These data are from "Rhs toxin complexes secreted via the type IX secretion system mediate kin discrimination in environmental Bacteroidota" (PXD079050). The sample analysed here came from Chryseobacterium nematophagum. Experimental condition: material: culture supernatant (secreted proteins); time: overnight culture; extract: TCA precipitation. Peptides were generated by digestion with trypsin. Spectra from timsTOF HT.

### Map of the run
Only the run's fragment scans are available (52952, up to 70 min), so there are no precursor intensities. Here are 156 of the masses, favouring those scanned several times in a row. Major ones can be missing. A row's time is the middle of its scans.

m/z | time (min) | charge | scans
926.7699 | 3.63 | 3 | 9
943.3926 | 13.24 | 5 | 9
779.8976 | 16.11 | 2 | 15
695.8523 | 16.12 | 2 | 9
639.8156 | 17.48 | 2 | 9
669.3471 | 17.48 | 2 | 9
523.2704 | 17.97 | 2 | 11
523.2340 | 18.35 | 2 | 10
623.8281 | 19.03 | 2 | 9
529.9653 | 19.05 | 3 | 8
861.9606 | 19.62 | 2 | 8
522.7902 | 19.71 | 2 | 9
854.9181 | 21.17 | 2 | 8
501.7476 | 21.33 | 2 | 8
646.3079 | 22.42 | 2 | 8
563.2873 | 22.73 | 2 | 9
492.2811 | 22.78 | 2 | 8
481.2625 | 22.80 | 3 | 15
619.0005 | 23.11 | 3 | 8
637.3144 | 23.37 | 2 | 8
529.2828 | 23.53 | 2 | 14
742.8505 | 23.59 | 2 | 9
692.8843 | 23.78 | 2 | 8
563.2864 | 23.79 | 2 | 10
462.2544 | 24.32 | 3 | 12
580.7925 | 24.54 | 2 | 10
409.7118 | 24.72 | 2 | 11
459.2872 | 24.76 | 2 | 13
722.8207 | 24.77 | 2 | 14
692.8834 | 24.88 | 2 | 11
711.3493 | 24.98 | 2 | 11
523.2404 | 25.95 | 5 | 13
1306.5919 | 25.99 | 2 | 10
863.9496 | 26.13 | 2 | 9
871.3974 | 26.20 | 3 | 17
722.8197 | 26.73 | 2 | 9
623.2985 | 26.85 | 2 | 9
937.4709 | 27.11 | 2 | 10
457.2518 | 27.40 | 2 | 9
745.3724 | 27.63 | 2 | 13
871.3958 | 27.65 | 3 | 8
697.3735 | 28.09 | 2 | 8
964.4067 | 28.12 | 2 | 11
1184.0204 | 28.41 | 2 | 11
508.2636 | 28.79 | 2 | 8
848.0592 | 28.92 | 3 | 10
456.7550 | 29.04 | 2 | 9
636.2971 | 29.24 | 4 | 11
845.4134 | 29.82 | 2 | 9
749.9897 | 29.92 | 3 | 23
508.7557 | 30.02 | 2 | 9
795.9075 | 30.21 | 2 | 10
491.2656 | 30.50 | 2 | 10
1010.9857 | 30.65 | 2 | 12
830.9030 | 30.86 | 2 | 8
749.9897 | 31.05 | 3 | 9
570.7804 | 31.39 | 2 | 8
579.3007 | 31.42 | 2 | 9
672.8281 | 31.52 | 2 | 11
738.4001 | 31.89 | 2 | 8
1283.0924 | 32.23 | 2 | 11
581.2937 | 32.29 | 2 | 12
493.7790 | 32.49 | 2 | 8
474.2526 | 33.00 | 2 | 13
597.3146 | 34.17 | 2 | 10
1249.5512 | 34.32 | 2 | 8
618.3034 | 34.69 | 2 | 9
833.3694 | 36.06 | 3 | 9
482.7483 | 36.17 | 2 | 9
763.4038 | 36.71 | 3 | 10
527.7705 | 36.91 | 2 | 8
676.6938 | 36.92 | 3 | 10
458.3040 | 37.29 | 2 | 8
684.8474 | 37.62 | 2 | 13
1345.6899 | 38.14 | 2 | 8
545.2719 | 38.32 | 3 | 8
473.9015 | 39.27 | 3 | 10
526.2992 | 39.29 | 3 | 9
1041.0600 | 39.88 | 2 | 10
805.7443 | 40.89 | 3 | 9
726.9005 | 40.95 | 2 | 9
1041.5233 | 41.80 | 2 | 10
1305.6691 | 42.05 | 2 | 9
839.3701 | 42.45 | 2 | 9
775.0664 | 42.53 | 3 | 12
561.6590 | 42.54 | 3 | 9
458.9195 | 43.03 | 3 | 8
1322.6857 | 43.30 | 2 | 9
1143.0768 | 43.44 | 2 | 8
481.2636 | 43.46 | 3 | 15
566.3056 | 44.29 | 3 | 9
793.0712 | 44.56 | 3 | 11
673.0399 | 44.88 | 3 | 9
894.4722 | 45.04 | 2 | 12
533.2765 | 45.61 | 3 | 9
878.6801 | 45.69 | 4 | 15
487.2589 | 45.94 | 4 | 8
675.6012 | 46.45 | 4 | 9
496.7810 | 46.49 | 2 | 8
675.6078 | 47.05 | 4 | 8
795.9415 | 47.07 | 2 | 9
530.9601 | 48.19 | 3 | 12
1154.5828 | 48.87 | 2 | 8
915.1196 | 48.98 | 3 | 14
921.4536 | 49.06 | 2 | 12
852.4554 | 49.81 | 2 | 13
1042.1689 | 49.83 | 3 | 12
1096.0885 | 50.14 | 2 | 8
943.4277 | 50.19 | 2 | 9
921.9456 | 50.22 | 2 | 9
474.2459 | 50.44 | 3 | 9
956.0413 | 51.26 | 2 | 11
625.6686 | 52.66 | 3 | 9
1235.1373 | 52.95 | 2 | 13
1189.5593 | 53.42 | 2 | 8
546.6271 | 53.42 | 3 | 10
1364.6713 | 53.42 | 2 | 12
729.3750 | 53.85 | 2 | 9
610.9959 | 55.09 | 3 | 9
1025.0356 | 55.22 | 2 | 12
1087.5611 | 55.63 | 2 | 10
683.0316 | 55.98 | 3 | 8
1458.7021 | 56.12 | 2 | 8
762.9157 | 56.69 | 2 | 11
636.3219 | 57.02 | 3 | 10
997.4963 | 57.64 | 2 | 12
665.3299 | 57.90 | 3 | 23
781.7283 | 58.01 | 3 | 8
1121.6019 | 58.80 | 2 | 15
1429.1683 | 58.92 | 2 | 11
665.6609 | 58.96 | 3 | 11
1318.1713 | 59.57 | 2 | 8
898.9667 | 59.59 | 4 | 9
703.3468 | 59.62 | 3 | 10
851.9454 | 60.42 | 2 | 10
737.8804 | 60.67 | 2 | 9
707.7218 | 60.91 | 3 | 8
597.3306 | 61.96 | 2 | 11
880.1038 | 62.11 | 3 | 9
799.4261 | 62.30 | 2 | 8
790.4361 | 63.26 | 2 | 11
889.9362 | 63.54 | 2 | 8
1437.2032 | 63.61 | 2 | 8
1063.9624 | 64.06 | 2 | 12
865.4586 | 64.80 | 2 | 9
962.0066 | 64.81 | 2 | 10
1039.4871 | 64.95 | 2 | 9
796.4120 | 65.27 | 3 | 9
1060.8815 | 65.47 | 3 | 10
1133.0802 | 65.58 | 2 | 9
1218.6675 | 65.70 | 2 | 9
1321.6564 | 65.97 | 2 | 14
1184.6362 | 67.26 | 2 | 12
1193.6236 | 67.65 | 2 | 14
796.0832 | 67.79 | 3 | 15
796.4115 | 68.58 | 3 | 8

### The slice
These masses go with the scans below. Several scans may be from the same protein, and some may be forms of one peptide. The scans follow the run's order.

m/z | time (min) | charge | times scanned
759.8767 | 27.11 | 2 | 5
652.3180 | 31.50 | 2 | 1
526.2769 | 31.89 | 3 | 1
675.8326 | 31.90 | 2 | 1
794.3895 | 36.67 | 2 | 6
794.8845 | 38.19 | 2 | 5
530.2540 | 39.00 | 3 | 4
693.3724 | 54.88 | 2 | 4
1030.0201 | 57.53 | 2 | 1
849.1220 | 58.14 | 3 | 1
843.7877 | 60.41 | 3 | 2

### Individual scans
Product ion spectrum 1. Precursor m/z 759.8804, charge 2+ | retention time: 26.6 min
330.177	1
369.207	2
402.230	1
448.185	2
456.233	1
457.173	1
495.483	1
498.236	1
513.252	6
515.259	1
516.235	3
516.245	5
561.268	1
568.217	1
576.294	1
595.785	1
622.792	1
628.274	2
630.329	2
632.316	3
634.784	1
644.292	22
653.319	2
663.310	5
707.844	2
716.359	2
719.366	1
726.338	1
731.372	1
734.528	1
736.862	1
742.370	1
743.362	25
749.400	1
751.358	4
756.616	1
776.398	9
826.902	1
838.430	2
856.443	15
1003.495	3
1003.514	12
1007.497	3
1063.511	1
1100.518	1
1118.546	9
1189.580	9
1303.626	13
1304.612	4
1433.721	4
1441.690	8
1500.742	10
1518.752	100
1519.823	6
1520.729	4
Possible peptides:
  SKNADFIVMGSHGR - 99%
From: Universal stress protein (D1631_06510, A0A3M7L8Y3)
Interpreted peaks:
  330.177 b3+
  369.207 y3+
  448.185 int. NADF
  456.233 y4+
  498.236 b5-H2O+
  513.252 y5+
  516.245 b5+
  644.292 y6+
  663.310 b6+
  707.844 y13-NH3++
  716.359 y13++
  726.338 y7-NH3+
  743.362 y7+
  751.358 precursor-NH3++
  776.398 b7+
  838.430 y8-H2O+
  856.443 y8+
  1003.514 y9+
  1063.511 b10+
  1100.518 y10-H2O+
  1118.546 y10+
  1189.580 y11+
  1303.626 y12+
  1518.752 precursor+

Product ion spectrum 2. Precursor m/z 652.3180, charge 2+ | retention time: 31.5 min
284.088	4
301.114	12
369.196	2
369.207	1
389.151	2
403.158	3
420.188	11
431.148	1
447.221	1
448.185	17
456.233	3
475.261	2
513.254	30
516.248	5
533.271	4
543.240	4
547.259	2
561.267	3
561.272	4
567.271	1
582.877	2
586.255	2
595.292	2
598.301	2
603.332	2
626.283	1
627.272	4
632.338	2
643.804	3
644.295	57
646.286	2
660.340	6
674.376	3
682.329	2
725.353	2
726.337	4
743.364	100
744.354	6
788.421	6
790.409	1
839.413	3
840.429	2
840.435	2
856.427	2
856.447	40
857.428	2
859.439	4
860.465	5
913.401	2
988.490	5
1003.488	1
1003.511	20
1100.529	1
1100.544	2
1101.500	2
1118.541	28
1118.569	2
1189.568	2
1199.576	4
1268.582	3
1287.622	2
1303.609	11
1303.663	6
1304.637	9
Relative to scan 1, this peptide measures about 215.12 Da lighter. Shared peaks include that scan's y4+, y5+, y6+, y7+, y8+, y9+, y10+ and y11+. Moved by the same mass: that scan's b5+ to 301.114 (b3+ here), b6+ to 448.185 (b4+ here), b7+ to 561.267 (b5+ here).
Possible peptides:
  NADFIVMGSHGR - 99%
From: Universal stress protein (D1631_06510, A0A3M7L8Y3)
Interpreted peaks:
  284.088 b3-NH3+
  301.114 b3+
  369.196 y3+
  420.188 a4+
  447.221 int. ADFI
  448.185 b4+
  456.233 y4+
  513.254 y5+
  533.271 a5+
  561.267 b5+
  595.292 y11++
  626.283 y6-H2O+
  627.272 y6-NH3+
  632.338 a6+
  643.804 precursor-NH3++
  644.295 y6+
  660.340 b6+
  725.353 y7-H2O+
  726.337 y7-NH3+
  743.364 y7+
  839.413 y8-NH3+
  856.447 y8+
  1003.511 y9+
  1100.529 y10-H2O+
  1118.541 y10+
  1189.568 y11+

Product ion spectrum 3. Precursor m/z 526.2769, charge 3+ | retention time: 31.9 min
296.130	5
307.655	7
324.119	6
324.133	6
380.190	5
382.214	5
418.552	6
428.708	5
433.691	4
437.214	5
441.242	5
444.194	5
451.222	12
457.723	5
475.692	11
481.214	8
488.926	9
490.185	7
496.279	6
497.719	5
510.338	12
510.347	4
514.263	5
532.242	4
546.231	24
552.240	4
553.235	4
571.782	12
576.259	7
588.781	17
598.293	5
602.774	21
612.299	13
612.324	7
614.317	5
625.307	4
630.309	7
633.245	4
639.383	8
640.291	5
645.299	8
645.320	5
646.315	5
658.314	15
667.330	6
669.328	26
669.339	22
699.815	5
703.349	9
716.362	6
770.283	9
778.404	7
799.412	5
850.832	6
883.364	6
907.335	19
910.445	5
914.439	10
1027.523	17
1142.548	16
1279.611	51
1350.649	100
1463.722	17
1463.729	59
Possible peptides:
  IIAHDIDC[Carbamidomethyl]EHLLK - 99%
From: Universal stress protein (D1631_06510, A0A3M7L8Y3)
Interpreted peaks:
  380.190 int. EHL
  437.214 int. IAHD
  457.723 y7++
  510.338 y4+
  514.263 y8++
  571.782 y9++
  602.774 b10++
  639.383 y5+
  778.404 b7+
  799.412 y6+
  914.439 y7+
  1027.523 y8+
  1142.548 y9+
  1279.611 y10+
  1350.649 y11+
  1463.729 y12+

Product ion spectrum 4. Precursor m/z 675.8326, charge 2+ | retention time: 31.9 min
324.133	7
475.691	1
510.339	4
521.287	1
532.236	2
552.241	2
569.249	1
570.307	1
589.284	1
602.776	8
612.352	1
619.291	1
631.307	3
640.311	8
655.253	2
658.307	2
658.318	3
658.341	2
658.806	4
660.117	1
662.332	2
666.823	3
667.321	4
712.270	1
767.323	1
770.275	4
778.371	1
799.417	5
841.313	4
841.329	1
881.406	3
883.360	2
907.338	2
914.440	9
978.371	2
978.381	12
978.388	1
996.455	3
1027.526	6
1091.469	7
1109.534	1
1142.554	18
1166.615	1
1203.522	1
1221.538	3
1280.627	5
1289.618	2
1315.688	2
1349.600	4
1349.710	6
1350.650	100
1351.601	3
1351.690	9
Relative to scan 3, this peptide measures about 226.16 Da lighter. Shared peaks include that scan's y4+, y6+, y7+, y8+ and y9+. Moved by the same mass: scan 3's b7+ to 552.241 (b5+ here).
Possible peptides:
  AHDIDC[Carbamidomethyl]EHLLK - 99%
From: Universal stress protein (D1631_06510, A0A3M7L8Y3)
Interpreted peaks:
  324.133 b3+
  510.339 y4+
  552.241 b5+
  602.776 b10++
  631.307 y10-H2O++
  640.311 y10++
  666.823 precursor-H2O++
  667.321 precursor-NH3++
  712.270 b6+
  799.417 y6+
  841.313 b7+
  914.440 y7+
  978.371 b8+
  1027.526 y8+
  1091.469 b9+
  1142.554 y9+
  1350.650 precursor+

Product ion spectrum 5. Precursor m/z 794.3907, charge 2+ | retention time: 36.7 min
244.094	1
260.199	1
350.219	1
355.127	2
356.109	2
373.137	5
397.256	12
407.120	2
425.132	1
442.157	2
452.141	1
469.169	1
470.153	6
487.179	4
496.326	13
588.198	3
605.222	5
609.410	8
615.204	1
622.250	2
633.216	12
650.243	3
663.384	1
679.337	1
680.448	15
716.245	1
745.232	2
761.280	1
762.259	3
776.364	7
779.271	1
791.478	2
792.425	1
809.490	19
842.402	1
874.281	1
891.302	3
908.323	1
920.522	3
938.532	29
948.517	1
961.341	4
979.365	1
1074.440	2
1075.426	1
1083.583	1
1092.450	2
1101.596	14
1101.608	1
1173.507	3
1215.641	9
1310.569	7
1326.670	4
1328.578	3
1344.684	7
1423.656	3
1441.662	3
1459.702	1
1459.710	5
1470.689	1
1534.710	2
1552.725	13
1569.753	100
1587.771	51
Possible peptides:
  ENEDYNEVVIHVK - 90%
From: TonB-dependent receptor (D1631_13765, A0A3M7TIJ3)
Interpreted peaks:
  244.094 b2+
  355.127 b3-H2O+
  356.109 b3-NH3+
  373.137 b3+
  470.153 b4-H2O+
  496.326 y4+
  633.216 b5-H2O+
  920.522 y8-NH3+
  1074.440 b9-H2O+
  1075.426 b9-NH3+
  1083.583 y9-NH3+
  1092.450 b9+
  1215.641 y10+
  1326.670 y11-H2O+
  1344.684 y11+
  1423.656 b12-H2O+
  1441.662 b12+
  1587.771 precursor+

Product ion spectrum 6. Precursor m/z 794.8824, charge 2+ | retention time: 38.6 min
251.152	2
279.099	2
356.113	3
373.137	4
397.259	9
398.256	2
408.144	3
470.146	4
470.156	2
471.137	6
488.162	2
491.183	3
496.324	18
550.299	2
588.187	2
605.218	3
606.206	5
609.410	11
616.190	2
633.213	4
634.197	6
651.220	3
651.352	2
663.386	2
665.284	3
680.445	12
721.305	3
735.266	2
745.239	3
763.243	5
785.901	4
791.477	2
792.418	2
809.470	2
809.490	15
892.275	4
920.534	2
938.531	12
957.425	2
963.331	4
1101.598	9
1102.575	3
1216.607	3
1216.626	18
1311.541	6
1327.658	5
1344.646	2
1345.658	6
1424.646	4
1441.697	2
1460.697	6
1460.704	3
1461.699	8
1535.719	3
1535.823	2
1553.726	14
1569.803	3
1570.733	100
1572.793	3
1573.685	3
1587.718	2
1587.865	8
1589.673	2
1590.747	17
Possible peptides:
  ENEDYN[Deamidated]EVVIHVK - 45%
  ENEDYEN[Deamidated]VVIHVK - 35%
Two adjacent residues could be the other way round.
From: TonB-dependent receptor (D1631_13765, A0A3M7TIJ3), if the peptide is right
Interpreted peaks for the leading candidate:
  356.113 b3-NH3+
  373.137 b3+
  470.156 b4-H2O+
  471.137 b4-NH3+
  488.162 b4+
  496.324 y4+
  633.213 b5-H2O+
  634.197 b5-NH3+
  651.220 b5+
  920.534 y8-H2O+
  938.531 y8+
  1101.598 y9+
  1216.626 y10+
  1327.658 y11-H2O+
  1345.658 y11+
  1424.646 b12-H2O+
  1441.697 y12-H2O+

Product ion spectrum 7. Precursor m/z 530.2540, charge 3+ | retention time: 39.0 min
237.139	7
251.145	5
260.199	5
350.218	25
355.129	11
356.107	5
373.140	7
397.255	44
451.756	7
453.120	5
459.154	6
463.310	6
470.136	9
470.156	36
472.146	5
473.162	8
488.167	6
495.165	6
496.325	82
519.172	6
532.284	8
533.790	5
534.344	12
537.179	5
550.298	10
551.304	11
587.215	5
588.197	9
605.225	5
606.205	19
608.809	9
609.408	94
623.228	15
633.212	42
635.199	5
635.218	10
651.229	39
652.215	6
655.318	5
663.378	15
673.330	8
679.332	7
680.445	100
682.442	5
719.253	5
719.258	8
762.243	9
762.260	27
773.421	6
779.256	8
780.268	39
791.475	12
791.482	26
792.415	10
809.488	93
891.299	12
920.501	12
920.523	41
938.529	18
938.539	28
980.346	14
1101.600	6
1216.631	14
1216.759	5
Possible peptides:
  ENEDYEN[Deamidated]VVIHVK - 25%
  ENEDYN[Deamidated]EVVIHVK - 20%
Two adjacent residues could be the other way round.
Interpreted peaks for the leading candidate:
  350.218 int. VIH
  355.129 b3-H2O+
  356.107 b3-NH3+
  373.140 b3+
  470.156 b4-H2O+
  488.167 b4+
  496.325 y4+
  551.304 y9++
  608.809 y10++
  633.212 b5-H2O+
  651.229 b5+
  673.330 y11++
  762.260 b6-H2O+
  780.268 b6+
  809.488 y7+
  920.523 y8-H2O+
  938.529 y8+
  1101.600 y9+
  1216.631 y10+

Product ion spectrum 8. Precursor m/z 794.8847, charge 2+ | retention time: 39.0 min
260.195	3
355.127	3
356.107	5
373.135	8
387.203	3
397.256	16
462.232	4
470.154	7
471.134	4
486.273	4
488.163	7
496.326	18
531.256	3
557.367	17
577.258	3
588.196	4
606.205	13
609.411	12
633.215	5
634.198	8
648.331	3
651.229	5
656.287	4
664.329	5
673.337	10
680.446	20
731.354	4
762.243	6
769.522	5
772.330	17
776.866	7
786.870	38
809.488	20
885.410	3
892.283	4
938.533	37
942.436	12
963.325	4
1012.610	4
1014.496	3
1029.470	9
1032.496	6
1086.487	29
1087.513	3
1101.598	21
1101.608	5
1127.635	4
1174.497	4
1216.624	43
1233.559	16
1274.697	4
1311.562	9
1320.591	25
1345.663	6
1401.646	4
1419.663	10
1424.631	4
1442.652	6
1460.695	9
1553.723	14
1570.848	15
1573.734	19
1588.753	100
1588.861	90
Compared with scan 5, the neutral mass is about 0.99 Da heavier. Shared peaks include that scan's b3+ and y4+. Shifted by that mass: that scan's b12+ to 1442.652, y10+ to 1216.624, y11+ to 1345.663.
Possible peptides:
  ENEDYN[Deamidated]EVVIHVK - 90%
From: TonB-dependent receptor (D1631_13765, A0A3M7TIJ3)
Interpreted peaks:
  355.127 b3-H2O+
  356.107 b3-NH3+
  373.135 b3+
  470.154 b4-H2O+
  471.134 b4-NH3+
  488.163 b4+
  496.326 y4+
  633.215 b5-H2O+
  634.198 b5-NH3+
  651.229 b5+
  664.329 y11-H2O++
  673.337 y11++
  938.533 y8+
  1101.598 y9+
  1216.624 y10+
  1345.663 y11+
  1424.631 b12-H2O+
  1442.652 b12+
  1588.753 precursor+

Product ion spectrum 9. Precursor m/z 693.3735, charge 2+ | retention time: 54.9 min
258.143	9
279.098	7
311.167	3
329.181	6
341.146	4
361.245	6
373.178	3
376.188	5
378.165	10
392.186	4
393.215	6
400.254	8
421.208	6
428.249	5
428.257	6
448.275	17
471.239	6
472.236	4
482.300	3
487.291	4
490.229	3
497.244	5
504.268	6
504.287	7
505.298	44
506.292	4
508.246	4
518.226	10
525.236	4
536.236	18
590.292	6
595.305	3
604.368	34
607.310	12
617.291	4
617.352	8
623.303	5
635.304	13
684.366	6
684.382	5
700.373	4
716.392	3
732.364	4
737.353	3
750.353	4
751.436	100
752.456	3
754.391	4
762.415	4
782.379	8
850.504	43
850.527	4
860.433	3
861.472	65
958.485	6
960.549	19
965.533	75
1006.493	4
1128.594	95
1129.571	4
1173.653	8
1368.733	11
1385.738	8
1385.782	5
Possible peptides:
  SGIYDVFVGSLTK - 99%
From: Universal stress protein (D1631_06510, A0A3M7L8Y3)
Interpreted peaks:
  258.143 b3+
  279.098 int. YD
  361.245 y3+
  378.165 int. YDV
  393.215 a4+
  421.208 b4+
  448.275 y4+
  487.291 y5-H2O+
  505.298 y5+
  518.226 b5-H2O+
  525.236 int. YDVF
  536.236 b5+
  604.368 y6+
  607.310 a6+
  617.291 b6-H2O+
  635.304 b6+
  684.366 precursor-H2O++
  751.436 y7+
  782.379 b7+
  850.504 y8+
  965.533 y9+
  1128.594 y10+
  1385.738 precursor+

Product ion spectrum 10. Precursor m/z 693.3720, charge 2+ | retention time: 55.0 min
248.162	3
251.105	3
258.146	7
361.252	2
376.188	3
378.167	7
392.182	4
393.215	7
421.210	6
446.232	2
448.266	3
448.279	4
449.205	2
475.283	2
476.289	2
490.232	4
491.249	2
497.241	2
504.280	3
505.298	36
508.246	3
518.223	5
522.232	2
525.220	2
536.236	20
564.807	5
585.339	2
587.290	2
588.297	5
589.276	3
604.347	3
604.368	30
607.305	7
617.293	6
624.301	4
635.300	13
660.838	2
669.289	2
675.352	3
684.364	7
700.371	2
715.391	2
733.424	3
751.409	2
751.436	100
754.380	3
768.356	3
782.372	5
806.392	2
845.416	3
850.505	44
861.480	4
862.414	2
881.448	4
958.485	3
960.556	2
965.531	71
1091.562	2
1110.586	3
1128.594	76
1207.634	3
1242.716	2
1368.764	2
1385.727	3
The same precursor as scan 9 and at about the same time. Recurring here: scan 9's b7+, y4+, y5+, y6+, y7+, y8+, y9+ and y10+.
Possible peptides:
  SGIYDVFVGSLTK - 99%
From: Universal stress protein (D1631_06510, A0A3M7L8Y3)
Interpreted peaks:
  248.162 y2+
  258.146 b3+
  378.167 int. YDV
  392.182 int. IYD
  393.215 a4+
  421.210 b4+
  448.279 y4+
  449.205 int. GIYD
  491.249 int. IYDV
  505.298 y5+
  518.223 b5-H2O+
  536.236 b5+
  564.807 y10++
  604.368 y6+
  617.293 b6-H2O+
  635.300 b6+
  684.364 precursor-H2O++
  733.424 y7-H2O+
  751.436 y7+
  754.380 a7+
  782.372 b7+
  850.505 y8+
  881.448 b8+
  965.531 y9+
  1110.586 y10-H2O+
  1128.594 y10+
  1385.727 precursor+

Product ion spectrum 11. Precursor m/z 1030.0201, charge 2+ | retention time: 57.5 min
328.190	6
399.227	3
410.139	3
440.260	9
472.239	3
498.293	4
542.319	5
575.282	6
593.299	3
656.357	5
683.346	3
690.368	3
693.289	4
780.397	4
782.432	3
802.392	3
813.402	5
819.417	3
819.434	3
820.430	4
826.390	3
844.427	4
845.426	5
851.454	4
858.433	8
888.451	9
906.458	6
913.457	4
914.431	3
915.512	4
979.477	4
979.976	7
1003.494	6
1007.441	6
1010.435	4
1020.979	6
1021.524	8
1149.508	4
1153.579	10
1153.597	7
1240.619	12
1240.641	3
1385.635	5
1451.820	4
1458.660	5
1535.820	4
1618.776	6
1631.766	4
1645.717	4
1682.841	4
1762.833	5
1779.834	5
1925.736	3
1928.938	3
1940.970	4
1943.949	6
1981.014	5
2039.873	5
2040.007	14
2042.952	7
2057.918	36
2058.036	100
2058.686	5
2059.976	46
Possible peptides:
  IVDITNYSPEFLEIYSR - 90%
From: TonB-dependent receptor (D1631_13765, A0A3M7TIJ3)
Interpreted peaks:
  328.190 b3+
  542.319 b5+
  656.357 b6+
  802.392 b7-NH3+
  819.417 b7+
  888.451 b8-H2O+
  906.458 b8+
  1003.494 b9+
  1021.524 precursor-NH3++
  1153.597 y9+
  1240.619 y10+
  1618.776 y13+
  1928.938 y16-NH3+

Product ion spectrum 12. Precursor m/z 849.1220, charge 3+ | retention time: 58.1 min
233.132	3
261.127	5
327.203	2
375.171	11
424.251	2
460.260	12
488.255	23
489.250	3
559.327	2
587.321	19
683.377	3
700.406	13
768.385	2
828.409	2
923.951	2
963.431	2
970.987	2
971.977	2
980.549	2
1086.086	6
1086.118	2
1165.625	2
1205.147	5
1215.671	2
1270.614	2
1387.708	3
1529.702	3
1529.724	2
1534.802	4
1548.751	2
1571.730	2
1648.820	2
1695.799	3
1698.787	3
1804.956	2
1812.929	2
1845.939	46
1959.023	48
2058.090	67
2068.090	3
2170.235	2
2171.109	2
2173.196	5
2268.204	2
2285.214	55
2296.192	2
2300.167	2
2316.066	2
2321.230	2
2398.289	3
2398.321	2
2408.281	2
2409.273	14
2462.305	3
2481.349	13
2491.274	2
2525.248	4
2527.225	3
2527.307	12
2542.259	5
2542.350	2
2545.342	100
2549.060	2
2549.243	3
Possible peptides:
  M[Oxidation]INIVLPVDFGDRSEQLVDAAVK - 90%
From: Universal stress protein (D1631_06510, A0A3M7L8Y3)
Interpreted peaks:
  233.132 a2+
  261.127 b2+
  327.203 int. NIV
  375.171 b3+
  460.260 a4+
  488.255 b4+
  559.327 a5+
  587.321 b5+
  683.377 b6-NH3+
  700.406 b6+
  1086.086 y20++
  1215.671 y11+
  1387.708 y13+
  1534.802 y14+
  1845.939 y17+
  1959.023 y18+
  2058.090 y19+
  2268.204 y21-NH3+
  2285.214 y21+
  2300.167 b21+
  2398.289 y22+
  2545.342 precursor+

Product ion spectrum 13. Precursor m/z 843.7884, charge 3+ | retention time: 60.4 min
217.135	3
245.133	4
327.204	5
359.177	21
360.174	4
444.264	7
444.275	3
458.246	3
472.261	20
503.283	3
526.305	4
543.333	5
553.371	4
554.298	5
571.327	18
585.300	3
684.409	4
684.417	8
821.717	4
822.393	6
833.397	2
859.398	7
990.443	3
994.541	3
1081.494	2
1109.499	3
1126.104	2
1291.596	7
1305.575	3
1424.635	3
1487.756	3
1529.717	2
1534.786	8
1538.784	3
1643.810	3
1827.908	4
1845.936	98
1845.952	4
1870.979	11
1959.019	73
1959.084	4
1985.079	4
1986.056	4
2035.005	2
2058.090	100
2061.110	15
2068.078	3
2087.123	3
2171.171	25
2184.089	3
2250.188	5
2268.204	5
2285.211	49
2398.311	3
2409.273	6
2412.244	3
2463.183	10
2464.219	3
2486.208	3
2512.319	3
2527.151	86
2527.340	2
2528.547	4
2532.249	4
Relative to scan 12, the neutral mass is about 16.00 Da lighter. Recurring here: that scan's y14+, y17+, y18+, y19+, y21+ and y22+. Shifted by that mass: that scan's b2+ to 245.133, b3+ to 359.177, b4+ to 472.261, b5+ to 571.327, b6+ to 684.409.
Possible peptides:
  MINIVLPVDFGDRSEQLVDAAVK - 90%
From: Universal stress protein (D1631_06510, A0A3M7L8Y3)
Interpreted peaks:
  217.135 a2+
  245.133 b2+
  327.204 int. NIV
  359.177 b3+
  444.264 a4+
  472.261 b4+
  503.283 y5+
  543.333 a5+
  554.298 b5-NH3+
  571.327 b5+
  684.409 b6+
  1534.786 y14+
  1827.908 y17-H2O+
  1845.936 y17+
  1959.019 y18+
  2058.090 y19+
  2171.171 y20+
  2268.204 y21-NH3+
  2285.211 y21+
  2398.311 y22+

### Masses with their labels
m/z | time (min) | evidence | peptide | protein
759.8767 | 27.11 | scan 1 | SKNADFIVMGSHGR | Universal stress protein (A0A3M7L8Y3)
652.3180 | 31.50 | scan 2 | NADFIVMGSHGR | Universal stress protein (A0A3M7L8Y3)
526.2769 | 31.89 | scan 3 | IIAHDIDC[Carbamidomethyl]EHLLK | Universal stress protein (A0A3M7L8Y3)
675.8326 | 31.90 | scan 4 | AHDIDC[Carbamidomethyl]EHLLK | Universal stress protein (A0A3M7L8Y3)
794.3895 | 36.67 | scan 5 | ENEDYNEVVIHVK | TonB-dependent receptor (A0A3M7TIJ3)
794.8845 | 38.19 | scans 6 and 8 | ENEDYN[Deamidated]EVVIHVK | TonB-dependent receptor (A0A3M7TIJ3)
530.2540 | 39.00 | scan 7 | ENEDYEN[Deamidated]VVIHVK (only a guess) | -
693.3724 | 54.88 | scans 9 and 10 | SGIYDVFVGSLTK | Universal stress protein (A0A3M7L8Y3)
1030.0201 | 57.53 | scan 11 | IVDITNYSPEFLEIYSR | TonB-dependent receptor (A0A3M7TIJ3)
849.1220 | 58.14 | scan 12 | M[Oxidation]INIVLPVDFGDRSEQLVDAAVK | Universal stress protein (A0A3M7L8Y3)
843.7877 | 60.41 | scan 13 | MINIVLPVDFGDRSEQLVDAAVK | Universal stress protein (A0A3M7L8Y3)

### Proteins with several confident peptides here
- Scans 1, 2, 3, 4, 9, 10, 12 and 13: 6 peptides of Universal stress protein (D1631_06510, A0A3M7L8Y3). These scans cover residues 1-23, 76-88 and 102-128 of its 145 residues.
- Scans 5, 8 and 11: 2 peptides of TonB-dependent receptor (D1631_13765, A0A3M7TIJ3). These scans cover residues 132-144 and 416-432 of its 475 residues. Scan 6 may belong here too.